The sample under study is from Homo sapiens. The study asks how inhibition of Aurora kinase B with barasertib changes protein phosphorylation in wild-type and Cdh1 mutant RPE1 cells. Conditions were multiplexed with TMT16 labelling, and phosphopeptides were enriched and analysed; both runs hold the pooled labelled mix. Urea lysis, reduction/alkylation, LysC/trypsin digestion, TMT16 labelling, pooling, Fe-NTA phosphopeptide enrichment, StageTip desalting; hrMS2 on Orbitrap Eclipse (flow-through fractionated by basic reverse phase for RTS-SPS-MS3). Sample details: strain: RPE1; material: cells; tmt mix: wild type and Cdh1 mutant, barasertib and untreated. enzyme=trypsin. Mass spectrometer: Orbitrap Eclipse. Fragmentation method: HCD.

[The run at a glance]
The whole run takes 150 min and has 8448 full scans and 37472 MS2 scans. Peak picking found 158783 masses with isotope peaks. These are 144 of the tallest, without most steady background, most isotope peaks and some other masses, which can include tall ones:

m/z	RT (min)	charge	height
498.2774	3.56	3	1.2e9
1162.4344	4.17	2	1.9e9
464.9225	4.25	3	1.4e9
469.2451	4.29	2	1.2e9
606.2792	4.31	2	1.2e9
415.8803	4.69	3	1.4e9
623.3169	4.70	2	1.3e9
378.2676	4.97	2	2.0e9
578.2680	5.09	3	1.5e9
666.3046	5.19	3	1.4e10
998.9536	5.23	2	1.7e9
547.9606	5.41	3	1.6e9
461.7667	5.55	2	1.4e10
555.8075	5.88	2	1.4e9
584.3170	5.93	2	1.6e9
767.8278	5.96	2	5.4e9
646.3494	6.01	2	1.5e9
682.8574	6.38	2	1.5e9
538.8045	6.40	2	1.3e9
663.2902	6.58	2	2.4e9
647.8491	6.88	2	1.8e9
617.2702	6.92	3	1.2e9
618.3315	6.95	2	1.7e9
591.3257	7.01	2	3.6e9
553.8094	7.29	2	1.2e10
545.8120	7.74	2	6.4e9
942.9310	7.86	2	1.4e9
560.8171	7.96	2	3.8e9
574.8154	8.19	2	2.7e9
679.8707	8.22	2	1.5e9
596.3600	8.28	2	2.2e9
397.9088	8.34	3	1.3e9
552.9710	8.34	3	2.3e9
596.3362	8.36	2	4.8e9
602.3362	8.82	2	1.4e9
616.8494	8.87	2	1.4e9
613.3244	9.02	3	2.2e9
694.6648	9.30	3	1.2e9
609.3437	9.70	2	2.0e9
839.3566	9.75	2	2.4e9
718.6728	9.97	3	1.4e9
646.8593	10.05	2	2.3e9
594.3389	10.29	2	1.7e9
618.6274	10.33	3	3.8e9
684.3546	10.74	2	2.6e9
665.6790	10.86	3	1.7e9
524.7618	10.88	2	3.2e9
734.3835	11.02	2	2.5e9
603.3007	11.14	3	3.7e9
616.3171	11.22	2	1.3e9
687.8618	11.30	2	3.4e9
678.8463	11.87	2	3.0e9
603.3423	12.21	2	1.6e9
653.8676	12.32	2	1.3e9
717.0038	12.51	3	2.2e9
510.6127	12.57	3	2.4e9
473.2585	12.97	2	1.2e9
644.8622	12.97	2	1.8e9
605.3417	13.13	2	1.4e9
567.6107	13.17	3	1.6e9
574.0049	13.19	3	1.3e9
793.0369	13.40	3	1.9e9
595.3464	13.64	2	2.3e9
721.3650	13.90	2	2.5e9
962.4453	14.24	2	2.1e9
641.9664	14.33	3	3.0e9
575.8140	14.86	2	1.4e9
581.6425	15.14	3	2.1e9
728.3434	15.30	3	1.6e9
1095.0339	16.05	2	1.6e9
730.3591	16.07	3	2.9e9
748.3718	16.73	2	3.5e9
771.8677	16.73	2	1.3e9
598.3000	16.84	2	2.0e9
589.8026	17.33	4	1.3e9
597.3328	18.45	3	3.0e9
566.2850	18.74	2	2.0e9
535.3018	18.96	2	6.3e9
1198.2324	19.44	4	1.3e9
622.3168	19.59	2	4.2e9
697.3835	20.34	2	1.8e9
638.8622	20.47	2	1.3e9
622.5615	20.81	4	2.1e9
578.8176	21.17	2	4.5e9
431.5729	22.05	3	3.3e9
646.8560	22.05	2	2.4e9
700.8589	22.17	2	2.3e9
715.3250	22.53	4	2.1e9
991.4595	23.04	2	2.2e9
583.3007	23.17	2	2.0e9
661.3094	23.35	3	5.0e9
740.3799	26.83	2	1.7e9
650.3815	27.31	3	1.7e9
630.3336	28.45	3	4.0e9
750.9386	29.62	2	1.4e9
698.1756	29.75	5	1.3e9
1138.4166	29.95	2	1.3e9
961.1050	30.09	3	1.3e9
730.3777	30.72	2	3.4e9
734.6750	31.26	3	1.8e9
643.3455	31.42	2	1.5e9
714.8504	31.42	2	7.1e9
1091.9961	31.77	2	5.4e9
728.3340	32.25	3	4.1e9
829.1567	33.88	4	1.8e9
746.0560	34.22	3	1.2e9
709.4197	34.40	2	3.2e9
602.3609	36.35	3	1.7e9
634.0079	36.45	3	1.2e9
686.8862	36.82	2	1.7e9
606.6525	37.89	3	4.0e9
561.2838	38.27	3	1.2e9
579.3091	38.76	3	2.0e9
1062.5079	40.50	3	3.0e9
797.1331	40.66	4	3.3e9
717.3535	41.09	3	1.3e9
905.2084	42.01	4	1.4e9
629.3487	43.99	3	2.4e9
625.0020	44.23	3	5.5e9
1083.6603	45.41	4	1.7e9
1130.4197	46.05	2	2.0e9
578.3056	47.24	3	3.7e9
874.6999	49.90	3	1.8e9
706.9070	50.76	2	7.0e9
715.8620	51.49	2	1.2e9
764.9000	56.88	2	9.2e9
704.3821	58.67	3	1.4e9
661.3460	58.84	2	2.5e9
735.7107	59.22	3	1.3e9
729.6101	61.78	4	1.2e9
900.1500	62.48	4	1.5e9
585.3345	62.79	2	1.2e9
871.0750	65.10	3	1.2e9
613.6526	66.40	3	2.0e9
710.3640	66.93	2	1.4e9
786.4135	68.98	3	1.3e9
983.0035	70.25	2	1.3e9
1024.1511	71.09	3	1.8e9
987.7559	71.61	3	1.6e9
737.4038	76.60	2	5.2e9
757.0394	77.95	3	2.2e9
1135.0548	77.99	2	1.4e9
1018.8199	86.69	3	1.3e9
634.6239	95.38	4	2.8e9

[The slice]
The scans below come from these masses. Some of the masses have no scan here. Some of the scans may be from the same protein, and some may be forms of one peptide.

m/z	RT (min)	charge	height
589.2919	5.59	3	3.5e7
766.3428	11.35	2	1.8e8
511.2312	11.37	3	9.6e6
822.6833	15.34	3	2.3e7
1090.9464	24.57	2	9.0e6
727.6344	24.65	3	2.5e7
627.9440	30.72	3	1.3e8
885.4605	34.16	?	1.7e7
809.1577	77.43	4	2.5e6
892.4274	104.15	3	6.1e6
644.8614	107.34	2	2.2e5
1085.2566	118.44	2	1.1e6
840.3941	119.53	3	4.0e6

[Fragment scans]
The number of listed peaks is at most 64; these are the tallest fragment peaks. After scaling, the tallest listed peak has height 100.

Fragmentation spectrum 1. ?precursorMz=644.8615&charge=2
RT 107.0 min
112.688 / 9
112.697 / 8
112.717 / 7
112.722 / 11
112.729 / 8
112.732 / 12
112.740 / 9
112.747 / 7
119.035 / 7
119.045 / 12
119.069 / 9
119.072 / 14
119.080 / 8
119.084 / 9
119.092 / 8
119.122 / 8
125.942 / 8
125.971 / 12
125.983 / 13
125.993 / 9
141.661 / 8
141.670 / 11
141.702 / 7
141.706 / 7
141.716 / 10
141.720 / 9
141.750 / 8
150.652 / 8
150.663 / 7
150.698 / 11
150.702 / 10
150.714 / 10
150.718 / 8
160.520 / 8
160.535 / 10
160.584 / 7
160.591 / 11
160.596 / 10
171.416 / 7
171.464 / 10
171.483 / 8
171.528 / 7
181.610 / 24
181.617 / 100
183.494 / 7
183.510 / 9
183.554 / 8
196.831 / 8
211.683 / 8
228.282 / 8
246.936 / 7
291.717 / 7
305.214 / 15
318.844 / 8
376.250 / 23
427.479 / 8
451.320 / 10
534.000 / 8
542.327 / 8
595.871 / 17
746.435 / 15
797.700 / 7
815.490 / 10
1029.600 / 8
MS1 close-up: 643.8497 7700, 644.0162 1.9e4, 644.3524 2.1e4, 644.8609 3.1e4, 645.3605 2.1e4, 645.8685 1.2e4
First choice: unidentified

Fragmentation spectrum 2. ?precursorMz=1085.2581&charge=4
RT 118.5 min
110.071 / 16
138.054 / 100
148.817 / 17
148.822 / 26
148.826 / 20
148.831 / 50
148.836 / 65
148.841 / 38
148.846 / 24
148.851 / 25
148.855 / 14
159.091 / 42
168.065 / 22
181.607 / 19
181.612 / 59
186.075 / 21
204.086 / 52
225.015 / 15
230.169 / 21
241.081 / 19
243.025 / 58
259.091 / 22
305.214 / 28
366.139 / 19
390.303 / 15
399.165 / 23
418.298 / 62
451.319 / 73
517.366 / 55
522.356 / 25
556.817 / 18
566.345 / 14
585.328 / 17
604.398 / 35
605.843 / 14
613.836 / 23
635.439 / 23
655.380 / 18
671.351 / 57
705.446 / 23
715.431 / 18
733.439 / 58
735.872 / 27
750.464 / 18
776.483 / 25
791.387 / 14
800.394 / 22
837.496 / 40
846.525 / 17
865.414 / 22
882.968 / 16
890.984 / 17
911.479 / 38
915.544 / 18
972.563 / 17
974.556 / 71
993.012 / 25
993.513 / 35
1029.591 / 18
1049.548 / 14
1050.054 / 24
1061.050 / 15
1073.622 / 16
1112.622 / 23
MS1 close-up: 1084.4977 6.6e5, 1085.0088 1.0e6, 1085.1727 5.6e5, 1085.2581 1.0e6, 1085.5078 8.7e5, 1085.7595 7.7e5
First choice: (tmtpro)-LVSELS(ph)GGT(ph)GGDEEEEWLYGGPWDVHVHSDLAK(tmtpro) isolated at M+1, probability 98%
Source protein: Pre-mRNA 3'-end-processing factor FIP1 (FIP1L1, Q6UN15)
Annotation:
- 110.071: H immonium
- 159.091: W immonium
- 241.081: int. EE-H2O
- 259.091: int. EE
- 305.214: intact tag
- 390.303: a1
- 399.165: int. PWD
- 418.298: b1
- 451.319: y1
- 517.366: b2
- 522.356: y2
- 604.398: b3
- 605.843: y8²⁺
- 635.439: y3
- 655.380: y9²⁺
- 705.446: a4
- 715.431: b4-H2O
- 733.439: b4
- 750.464: y4
- 837.496: y5
- 846.525: b5
- 882.968: y13²⁺
- 911.479: y14²⁺
- 915.544: b6-H3PO4
- 972.563: b7-H3PO4
- 974.556: y6
- 993.012: y15²⁺
- 993.513: y15²⁺ M+1
- 1029.591: b8-H3PO4
- 1049.548: y16²⁺
- 1050.054: y16²⁺ M+1
- 1073.622: y7

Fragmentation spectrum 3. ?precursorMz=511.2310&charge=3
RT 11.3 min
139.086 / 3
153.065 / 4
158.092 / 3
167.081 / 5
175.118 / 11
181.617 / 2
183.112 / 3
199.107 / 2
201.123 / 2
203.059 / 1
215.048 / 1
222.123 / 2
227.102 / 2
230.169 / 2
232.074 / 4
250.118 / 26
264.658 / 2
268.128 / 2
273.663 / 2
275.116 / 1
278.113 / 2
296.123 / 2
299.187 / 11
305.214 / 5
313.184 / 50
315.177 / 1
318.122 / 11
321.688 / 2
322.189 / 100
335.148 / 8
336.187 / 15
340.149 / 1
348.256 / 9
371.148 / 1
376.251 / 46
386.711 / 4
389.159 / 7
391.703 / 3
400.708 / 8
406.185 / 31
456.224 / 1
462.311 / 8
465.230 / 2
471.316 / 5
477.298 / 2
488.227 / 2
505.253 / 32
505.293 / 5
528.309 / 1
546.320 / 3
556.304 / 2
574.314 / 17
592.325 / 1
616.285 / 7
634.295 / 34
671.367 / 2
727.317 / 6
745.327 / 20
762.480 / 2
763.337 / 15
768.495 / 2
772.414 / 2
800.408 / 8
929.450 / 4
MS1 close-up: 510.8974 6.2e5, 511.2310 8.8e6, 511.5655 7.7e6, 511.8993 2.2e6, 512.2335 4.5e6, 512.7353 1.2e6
First choice: (tmtpro)-AES(ph)PEEVAC(cam)R, probability 99%
Source protein: E3 ubiquitin-protein ligase HUWE1 (HUWE1, Q7Z6Z7)
Annotation:
- 158.092: y1-NH3
- 175.118: y1
- 199.107: int. PE-CO
- 227.102: int. PE
- 232.074: int. AC(cam)
- 305.214: intact tag
- 318.122: y2-NH3
- 335.148: y2
- 348.256: a1
- 376.251: b1
- 389.159: y3-NH3
- 406.185: y3
- 477.298: a2
- 488.227: y4-NH3
- 505.253: y4
- 505.293: b2
- 574.314: b3-H3PO4
- 616.285: y5-H2O
- 634.295: y5
- 671.367: b4-H3PO4
- 745.327: y6-H2O
- 763.337: y6
- 800.408: b5-H3PO4
- 929.450: b6-H3PO4

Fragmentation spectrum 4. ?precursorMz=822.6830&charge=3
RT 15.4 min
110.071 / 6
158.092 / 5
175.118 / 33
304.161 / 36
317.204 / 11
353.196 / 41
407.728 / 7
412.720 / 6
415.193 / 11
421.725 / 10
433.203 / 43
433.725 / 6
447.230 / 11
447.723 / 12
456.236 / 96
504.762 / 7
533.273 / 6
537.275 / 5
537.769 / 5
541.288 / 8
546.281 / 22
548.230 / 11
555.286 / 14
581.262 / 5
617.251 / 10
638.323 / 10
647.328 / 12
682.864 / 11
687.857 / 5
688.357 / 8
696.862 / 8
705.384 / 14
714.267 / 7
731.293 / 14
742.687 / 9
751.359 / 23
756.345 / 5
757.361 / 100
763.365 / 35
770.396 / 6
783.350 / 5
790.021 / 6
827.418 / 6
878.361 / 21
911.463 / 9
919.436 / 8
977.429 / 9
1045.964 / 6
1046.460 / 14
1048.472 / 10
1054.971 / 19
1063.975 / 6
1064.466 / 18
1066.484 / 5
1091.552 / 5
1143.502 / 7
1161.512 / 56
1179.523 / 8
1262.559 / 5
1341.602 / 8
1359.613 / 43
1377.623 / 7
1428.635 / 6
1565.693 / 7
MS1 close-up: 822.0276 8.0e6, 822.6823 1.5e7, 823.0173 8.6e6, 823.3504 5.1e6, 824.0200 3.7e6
First choice: (tmtpro)-ERDHS(ph)PTPSVFNS(ph)DEER, probability 99%
Source protein: Pre-mRNA 3'-end-processing factor FIP1 (FIP1L1, Q6UN15)
Annotation:
- 110.071: H immonium
- 158.092: y1-NH3
- 175.118: y1
- 304.161: y2
- 353.196: b3²⁺
- 412.720: b4-H2O²⁺
- 415.193: y3-H2O
- 421.725: b4²⁺
- 433.203: y3
- 456.236: b5-H3PO4²⁺
- 504.762: b6-H3PO4²⁺
- 548.230: y4
- 555.286: b7-H3PO4²⁺
- 581.262: y10-H3PO4²⁺
- 617.251: y5-H3PO4
- 647.328: b9-H3PO4²⁺
- 688.357: b3-NH3
- 696.862: b10-H3PO4²⁺
- 705.384: b3
- 731.293: y6-H3PO4
- 770.396: b11-H3PO4²⁺
- 790.021: parent-H3PO4³⁺
- 827.418: b12-H3PO4²⁺
- 878.361: y7-H3PO4
- 911.463: b5-H3PO4
- 977.429: y8-H3PO4
- 1064.466: y9-H3PO4
- 1161.512: y10-H3PO4
- 1262.559: y11-H3PO4
- 1359.613: y12-H3PO4

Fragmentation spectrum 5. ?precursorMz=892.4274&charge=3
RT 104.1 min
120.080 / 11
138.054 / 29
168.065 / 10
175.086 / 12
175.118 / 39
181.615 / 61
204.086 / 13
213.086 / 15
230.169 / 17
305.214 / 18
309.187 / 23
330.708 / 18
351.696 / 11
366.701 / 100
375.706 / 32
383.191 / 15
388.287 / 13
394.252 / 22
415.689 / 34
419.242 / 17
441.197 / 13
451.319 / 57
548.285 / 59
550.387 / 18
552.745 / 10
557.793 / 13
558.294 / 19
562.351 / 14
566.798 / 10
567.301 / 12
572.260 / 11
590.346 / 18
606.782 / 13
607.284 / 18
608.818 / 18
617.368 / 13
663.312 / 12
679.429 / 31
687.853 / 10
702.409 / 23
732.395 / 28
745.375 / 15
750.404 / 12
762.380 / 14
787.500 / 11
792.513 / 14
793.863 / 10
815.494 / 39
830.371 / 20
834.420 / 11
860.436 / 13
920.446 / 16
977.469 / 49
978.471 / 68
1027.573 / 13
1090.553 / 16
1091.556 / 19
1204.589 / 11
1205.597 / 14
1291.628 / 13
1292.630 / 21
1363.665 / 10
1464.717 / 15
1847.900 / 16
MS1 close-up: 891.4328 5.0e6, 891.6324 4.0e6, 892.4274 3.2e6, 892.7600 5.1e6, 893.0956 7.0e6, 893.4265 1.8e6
First choice: (tmtpro)-RSS(ph)DPLGDTASNLGSAVDELMR, probability 55% / (tmtpro)-RS(ph)SDPLGDTASNLGSAVDELMR, probability 45%
Source protein: E3 ubiquitin-protein ligase HUWE1 (HUWE1, Q7Z6Z7)
Annotation, taking the likeliest candidate:
- 175.118: y1
- 305.214: intact tag
- 309.187: b3-H3PO4²⁺
- 366.701: b4-H3PO4²⁺
- 383.191: int. DPLG
- 415.689: b4²⁺
- 419.242: y3
- 548.285: y4
- 557.793: b8-H3PO4²⁺
- 606.782: b8²⁺
- 607.284: b8²⁺ M+1
- 617.368: b3-H3PO4
- 663.312: y5
- 732.395: b4-H3PO4
- 762.380: y6
- 830.371: b4
- 920.446: y8
- 977.469: y9
- 1090.553: y10
- 1091.556: y10 M+1
- 1204.589: y11
- 1205.597: y11 M+1
- 1291.628: y12
- 1292.630: y12 M+1

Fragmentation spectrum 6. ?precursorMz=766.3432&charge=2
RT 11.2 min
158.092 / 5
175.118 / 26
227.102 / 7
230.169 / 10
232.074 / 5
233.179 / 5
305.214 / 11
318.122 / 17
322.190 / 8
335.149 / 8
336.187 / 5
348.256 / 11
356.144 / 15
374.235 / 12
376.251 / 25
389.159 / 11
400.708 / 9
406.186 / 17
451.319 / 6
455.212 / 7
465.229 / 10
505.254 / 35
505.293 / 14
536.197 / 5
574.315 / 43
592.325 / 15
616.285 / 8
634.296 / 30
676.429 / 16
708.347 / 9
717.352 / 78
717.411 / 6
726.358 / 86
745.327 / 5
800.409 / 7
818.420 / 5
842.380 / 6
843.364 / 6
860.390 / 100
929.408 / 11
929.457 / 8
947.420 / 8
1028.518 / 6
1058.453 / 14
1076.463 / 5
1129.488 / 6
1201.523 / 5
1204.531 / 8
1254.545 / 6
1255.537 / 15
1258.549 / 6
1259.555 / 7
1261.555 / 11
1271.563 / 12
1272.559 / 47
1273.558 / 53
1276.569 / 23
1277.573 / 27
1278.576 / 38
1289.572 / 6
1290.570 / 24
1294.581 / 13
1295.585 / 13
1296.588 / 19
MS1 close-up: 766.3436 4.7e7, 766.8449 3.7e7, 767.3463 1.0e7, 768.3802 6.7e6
Same neutral mass as scan 3, at another charge and at about the same time. Shared peaks include that scan's b1, b2, y1, y2, y3, y4 and y5.
First choice: (tmtpro)-AES(ph)PEEVAC(cam)R, probability 99%
Source protein: E3 ubiquitin-protein ligase HUWE1 (HUWE1, Q7Z6Z7)
Annotation:
- 158.092: y1-NH3
- 175.118: y1
- 227.102: int. PE
- 232.074: int. AC(cam)
- 305.214: intact tag
- 318.122: y2-NH3
- 335.149: y2
- 348.256: a1
- 356.144: int. PEE
- 376.251: b1
- 389.159: y3-NH3
- 406.186: y3
- 455.212: int. PEEV
- 505.254: y4
- 505.293: b2
- 574.315: b3-H3PO4
- 616.285: y5-H2O
- 634.296: y5
- 717.352: parent-H3PO4²⁺
- 745.327: y6-H2O
- 800.409: b5-H3PO4
- 842.380: y7-H2O
- 843.364: y7-NH3
- 860.390: y7
- 929.408: y8-H3PO4
- 929.457: b6-H3PO4
- 1028.518: b7-H3PO4
- 1058.453: y9-H3PO4

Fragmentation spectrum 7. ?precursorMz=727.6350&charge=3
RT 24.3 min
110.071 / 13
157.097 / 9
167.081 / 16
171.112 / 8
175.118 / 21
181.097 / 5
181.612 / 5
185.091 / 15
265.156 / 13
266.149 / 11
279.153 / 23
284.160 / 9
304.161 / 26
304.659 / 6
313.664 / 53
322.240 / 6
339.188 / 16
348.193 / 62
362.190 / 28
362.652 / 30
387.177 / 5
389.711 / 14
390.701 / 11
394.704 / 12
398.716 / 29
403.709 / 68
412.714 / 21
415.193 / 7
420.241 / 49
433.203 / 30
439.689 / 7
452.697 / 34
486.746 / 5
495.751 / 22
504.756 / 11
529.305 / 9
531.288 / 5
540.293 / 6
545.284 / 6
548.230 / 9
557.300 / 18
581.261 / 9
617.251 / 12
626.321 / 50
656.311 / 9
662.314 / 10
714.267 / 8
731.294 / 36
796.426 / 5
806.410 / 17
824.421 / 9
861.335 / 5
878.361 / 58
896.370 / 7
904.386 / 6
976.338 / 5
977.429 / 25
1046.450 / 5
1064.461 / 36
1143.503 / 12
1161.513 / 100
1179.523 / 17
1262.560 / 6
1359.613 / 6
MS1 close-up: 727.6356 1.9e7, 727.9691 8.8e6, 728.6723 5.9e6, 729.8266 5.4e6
Compared with scan 4, the neutral mass is about 285.14 Da lighter. Recurring here: that scan's y1, y2, y3 and y4. Shifted by that mass, divided by the ion's charge: scan 4's b3 to 420.241 (b1 here), b4²⁺ to 279.153 (b2²⁺ here).
First choice: (tmtpro)-DHS(ph)PTPSVFNS(ph)DEER, probability 99%
Source protein: Pre-mRNA 3'-end-processing factor FIP1 (FIP1L1, Q6UN15)
Annotation:
- 110.071: H immonium
- 157.097: int. PS-CO
- 167.081: int. PS-H2O
- 175.118: y1
- 185.091: int. PS
- 266.149: int. PSV-H2O
- 279.153: b2²⁺
- 284.160: int. PSV
- 304.161: y2
- 313.664: b3-H3PO4²⁺
- 362.190: b4-H3PO4²⁺
- 362.652: b3²⁺
- 412.714: b5-H3PO4²⁺
- 415.193: y3-H2O
- 420.241: b1
- 433.203: y3
- 439.689: y7-H3PO4²⁺
- 452.697: b5-H2O²⁺
- 504.756: b7-H3PO4²⁺
- 529.305: a2
- 548.230: y4
- 557.300: b2
- 581.261: y10-H3PO4²⁺
- 617.251: y5-H3PO4
- 626.321: b3-H3PO4
- 731.294: y6-H3PO4
- 824.421: b5-H3PO4
- 878.361: y7-H3PO4
- 904.386: b5-H2O
- 976.338: y7
- 977.429: y8-H3PO4
- 1064.461: y9-H3PO4
- 1161.513: y10-H3PO4
- 1262.560: y11-H3PO4
- 1359.613: y12-H3PO4

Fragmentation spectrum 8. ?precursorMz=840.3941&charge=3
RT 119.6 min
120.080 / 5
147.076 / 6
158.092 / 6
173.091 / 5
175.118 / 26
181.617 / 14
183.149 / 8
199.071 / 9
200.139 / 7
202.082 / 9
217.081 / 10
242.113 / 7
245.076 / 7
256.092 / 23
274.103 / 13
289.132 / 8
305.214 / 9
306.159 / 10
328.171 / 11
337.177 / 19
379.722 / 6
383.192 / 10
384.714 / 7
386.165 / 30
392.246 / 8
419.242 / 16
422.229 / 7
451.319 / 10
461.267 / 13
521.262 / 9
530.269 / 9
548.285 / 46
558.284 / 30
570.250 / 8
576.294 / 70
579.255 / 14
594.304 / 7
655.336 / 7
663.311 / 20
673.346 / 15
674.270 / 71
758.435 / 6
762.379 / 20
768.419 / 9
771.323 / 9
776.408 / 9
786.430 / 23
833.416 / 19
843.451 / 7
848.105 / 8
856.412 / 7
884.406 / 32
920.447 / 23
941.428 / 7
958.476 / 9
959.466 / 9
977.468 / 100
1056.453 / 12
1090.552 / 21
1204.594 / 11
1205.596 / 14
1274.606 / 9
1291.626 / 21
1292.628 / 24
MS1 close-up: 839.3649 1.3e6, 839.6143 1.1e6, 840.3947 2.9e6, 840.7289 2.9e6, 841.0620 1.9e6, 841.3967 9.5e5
First choice: (tmtpro)-SS(ph)DPLGDTASNLGSAVDELMR, probability 98%
Source protein: E3 ubiquitin-protein ligase HUWE1 (HUWE1, Q7Z6Z7)
Annotation:
- 158.092: y1-NH3
- 173.091: int. TA
- 175.118: y1
- 199.071: int. DT-H2O
- 202.082: int. SN
- 217.081: int. DT
- 245.076: int. DE
- 256.092: int. GDT-H2O
- 274.103: int. GDT
- 289.132: y2-NH3
- 305.214: intact tag
- 306.159: y2
- 383.192: int. DPLG
- 392.246: b1
- 419.242: y3
- 461.267: b2-H3PO4
- 530.269: y4-H2O
- 548.285: y4
- 576.294: b3-H3PO4
- 663.311: y5
- 673.346: b4-H3PO4
- 674.270: b3
- 762.379: y6
- 771.323: b4
- 786.430: b5-H3PO4
- 833.416: y7
- 843.451: b6-H3PO4
- 856.412: a5
- 884.406: b5
- 920.447: y8
- 941.428: b6
- 958.476: b7-H3PO4
- 959.466: y9-H2O
- 977.468: y9
- 1056.453: b7
- 1090.552: y10
- 1204.594: y11
- 1205.596: y11 M+1
- 1274.606: y12-NH3
- 1291.626: y12
- 1292.628: y12 M+1

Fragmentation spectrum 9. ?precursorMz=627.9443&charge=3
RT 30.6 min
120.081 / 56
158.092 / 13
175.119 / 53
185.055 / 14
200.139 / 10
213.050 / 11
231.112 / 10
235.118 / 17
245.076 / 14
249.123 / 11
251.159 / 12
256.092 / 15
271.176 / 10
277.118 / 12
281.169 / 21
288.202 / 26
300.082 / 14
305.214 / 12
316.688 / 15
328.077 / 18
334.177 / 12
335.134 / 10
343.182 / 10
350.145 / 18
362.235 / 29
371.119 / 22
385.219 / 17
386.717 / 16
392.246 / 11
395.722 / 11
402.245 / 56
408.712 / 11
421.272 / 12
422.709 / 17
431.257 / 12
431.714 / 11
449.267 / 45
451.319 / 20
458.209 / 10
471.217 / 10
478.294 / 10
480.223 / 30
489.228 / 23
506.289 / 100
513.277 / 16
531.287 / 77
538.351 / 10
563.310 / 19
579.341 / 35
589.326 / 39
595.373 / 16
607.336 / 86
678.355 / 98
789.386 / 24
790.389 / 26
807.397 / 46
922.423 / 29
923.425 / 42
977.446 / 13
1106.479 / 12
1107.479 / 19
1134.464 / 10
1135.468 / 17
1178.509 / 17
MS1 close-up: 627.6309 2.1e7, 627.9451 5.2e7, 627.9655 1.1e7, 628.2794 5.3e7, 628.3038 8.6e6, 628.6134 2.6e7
First choice: (tmtpro)-GSGTAS(ph)DDEFENLR, probability 98%
Source protein: E3 ubiquitin-protein ligase HUWE1 (HUWE1, Q7Z6Z7)
Annotation:
- 120.081: F immonium
- 158.092: y1-NH3
- 175.119: y1
- 245.076: int. DE
- 249.123: int. EF-CO
- 271.176: y2-NH3
- 277.118: int. EF
- 288.202: y2
- 305.214: intact tag
- 362.235: b1
- 385.219: y3-NH3
- 402.245: y3
- 421.272: a2
- 431.257: b2-H2O
- 449.267: b2
- 478.294: a3
- 506.289: b3
- 513.277: y4-H2O
- 531.287: y4
- 579.341: a4
- 589.326: b4-H2O
- 607.336: b4
- 678.355: y5
- 789.386: y6-H2O
- 807.397: y6
- 922.423: y7
- 977.446: b8-H3PO4

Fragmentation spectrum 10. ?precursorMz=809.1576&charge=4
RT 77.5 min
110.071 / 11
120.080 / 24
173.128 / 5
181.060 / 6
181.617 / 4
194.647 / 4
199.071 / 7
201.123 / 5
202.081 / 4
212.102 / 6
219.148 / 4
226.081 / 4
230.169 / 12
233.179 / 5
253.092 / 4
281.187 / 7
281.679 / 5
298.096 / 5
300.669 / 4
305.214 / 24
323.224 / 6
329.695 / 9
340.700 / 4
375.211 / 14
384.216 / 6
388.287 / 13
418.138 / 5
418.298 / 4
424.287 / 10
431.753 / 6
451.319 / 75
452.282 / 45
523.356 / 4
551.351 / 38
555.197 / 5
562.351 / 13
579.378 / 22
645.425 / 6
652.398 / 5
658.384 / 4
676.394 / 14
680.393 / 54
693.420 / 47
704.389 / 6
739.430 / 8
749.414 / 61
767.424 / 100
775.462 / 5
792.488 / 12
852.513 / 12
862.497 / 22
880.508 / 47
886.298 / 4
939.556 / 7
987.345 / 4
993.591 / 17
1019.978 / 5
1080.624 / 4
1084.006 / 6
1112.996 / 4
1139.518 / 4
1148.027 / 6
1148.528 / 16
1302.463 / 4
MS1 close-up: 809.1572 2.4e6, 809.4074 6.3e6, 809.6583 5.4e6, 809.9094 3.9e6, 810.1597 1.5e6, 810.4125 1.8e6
First choice: (tmtpro)-FVESILSNNTTDDHC(cam)QEFVNQK(tmtpro), probability 99%
Source protein: E3 ubiquitin-protein ligase HUWE1 (HUWE1, Q7Z6Z7)
Annotation:
- 110.071: H immonium
- 120.080: F immonium
- 173.128: int. SI-CO
- 201.123: int. SI
- 202.081: int. SN
- 253.092: int. DH
- 281.679: y2-NH3²⁺
- 298.096: int. HC(cam)
- 305.214: intact tag
- 418.138: int. C(cam)QE
- 424.287: a1
- 451.319: y1
- 452.282: b1
- 523.356: a2
- 551.351: b2
- 555.197: int. HC(cam)QE
- 562.351: y2-NH3
- 579.378: y2
- 652.398: a3
- 676.394: y3-NH3
- 680.393: b3
- 693.420: y3
- 739.430: a4
- 749.414: b4-H2O
- 767.424: b4
- 775.462: y4-NH3
- 792.488: y4
- 852.513: a5
- 862.497: b5-H2O
- 880.508: b5
- 939.556: y5
- 993.591: b6
- 1080.624: b7
- 1139.518: b17-NH3²⁺
- 1148.027: b17²⁺
- 1148.528: b17²⁺ M+1

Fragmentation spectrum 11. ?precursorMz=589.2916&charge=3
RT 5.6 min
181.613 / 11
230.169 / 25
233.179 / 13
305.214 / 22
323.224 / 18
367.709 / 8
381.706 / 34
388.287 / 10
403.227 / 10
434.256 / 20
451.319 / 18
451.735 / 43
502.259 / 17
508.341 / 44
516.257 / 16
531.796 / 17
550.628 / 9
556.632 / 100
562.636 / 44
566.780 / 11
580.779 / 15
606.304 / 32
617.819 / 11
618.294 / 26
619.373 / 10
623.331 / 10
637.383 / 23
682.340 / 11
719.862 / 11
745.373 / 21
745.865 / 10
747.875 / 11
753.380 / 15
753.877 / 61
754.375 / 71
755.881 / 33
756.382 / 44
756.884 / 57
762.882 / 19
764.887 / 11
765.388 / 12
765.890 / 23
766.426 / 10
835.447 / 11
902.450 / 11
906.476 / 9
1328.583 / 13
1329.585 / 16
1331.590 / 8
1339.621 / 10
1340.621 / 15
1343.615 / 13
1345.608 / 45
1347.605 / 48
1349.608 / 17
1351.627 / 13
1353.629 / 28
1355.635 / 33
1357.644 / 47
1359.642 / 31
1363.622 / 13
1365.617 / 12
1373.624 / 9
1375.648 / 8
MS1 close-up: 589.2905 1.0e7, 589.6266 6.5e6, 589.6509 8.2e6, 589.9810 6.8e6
First choice: (tmtpro)-EGDRAS(ph)EEGK(tmtpro), probability 99%
Source protein: E3 ubiquitin-protein ligase HUWE1 (HUWE1, Q7Z6Z7)
Annotation:
- 305.214: intact tag
- 381.706: b4²⁺
- 434.256: b1
- 451.319: y1
- 451.735: b6-H3PO4²⁺
- 508.341: y2
- 516.257: b7-H3PO4²⁺
- 531.796: y7-H3PO4²⁺
- 556.632: parent-H3PO4³⁺
- 580.779: y7²⁺
- 606.304: b3
- 617.819: y9-H3PO4²⁺
- 619.373: y3-H2O
- 637.383: y3
- 745.373: b4-NH3
- 766.426: y4
- 835.447: y5-H3PO4
- 906.476: y6-H3PO4

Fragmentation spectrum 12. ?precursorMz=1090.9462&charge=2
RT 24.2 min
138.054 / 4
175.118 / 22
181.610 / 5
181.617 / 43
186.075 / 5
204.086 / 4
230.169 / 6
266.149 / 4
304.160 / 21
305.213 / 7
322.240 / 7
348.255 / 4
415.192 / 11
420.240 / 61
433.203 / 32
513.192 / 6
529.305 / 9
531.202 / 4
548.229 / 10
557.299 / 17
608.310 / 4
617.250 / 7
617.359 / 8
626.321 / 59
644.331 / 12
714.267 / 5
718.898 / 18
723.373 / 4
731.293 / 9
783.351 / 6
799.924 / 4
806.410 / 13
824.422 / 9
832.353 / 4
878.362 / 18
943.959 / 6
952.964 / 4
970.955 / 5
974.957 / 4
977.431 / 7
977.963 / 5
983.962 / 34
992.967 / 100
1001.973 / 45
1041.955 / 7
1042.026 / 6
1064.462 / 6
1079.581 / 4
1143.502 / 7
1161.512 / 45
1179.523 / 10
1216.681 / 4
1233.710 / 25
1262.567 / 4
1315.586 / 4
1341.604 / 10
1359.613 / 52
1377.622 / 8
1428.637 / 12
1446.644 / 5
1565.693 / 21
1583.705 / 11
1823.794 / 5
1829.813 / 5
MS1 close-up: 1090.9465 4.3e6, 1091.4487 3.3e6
The same neutral mass as scan 7, in a different charge state and at about the same time. Shared peaks include that scan's b1, b2, y1, y2, y3 and y4.
First choice: (tmtpro)-DHS(ph)PTPSVFNS(ph)DEER, probability 95% / (tmtpro)-DHSPT(ph)PSVFNS(ph)DEER, probability 5%
Source protein: Pre-mRNA 3'-end-processing factor FIP1 (FIP1L1, Q6UN15)
Annotation, taking the likeliest candidate:
- 175.118: y1
- 304.160: y2
- 305.213: intact tag
- 415.192: y3-H2O
- 420.240: b1
- 433.203: y3
- 529.305: a2
- 531.202: y4-NH3
- 548.229: y4
- 557.299: b2
- 617.250: y5-H3PO4
- 626.321: b3-H3PO4
- 723.373: b4-H3PO4
- 731.293: y6-H3PO4
- 824.422: b5-H3PO4
- 878.362: y7-H3PO4
- 977.431: y8-H3PO4
- 1041.955: parent-H3PO4²⁺
- 1064.462: y9-H3PO4
- 1161.512: y10-H3PO4
- 1262.567: y11-H3PO4
- 1359.613: y12-H3PO4

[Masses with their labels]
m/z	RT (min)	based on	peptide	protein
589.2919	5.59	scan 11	(tmtpro)-EGDRAS(ph)EEGK(tmtpro)	HUWE1
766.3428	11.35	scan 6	(tmtpro)-AES(ph)PEEVAC(cam)R	HUWE1
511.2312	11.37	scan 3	(tmtpro)-AES(ph)PEEVAC(cam)R	HUWE1
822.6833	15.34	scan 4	(tmtpro)-ERDHS(ph)PTPSVFNS(ph)DEER	FIP1L1
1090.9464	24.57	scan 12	(tmtpro)-DHS(ph)PTPSVFNS(ph)DEER (site uncertain)	FIP1L1
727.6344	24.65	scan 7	(tmtpro)-DHS(ph)PTPSVFNS(ph)DEER	FIP1L1
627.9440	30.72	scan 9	(tmtpro)-GSGTAS(ph)DDEFENLR	HUWE1
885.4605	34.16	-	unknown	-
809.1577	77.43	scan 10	(tmtpro)-FVESILSNNTTDDHC(cam)QEFVNQK(tmtpro)	HUWE1
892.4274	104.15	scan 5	(tmtpro)-RSS(ph)DPLGDTASNLGSAVDELMR (site uncertain)	HUWE1
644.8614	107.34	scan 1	unknown	-
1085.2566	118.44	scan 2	(tmtpro)-LVSELS(ph)GGT(ph)GGDEEEEWLYGGPWDVHVHSDLAK(tmtpro) isolated at M+1	FIP1L1
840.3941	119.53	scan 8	(tmtpro)-SS(ph)DPLGDTASNLGSAVDELMR	HUWE1

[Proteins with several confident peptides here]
- Scans 2, 4, 7 and 12: 3 peptides of Pre-mRNA 3'-end-processing factor FIP1 (FIP1L1, Q6UN15). These scans cover residues 9-41 and 488-504 of its 594 residues.
- Scans 3, 5, 6, 8, 9, 10 and 11: 6 peptides of E3 ubiquitin-protein ligase HUWE1 (HUWE1, Q7Z6Z7). These scans cover residues 647-668, 776-797, 1393-1402, 1902-1915 and 2047-2056 of its 4374 residues.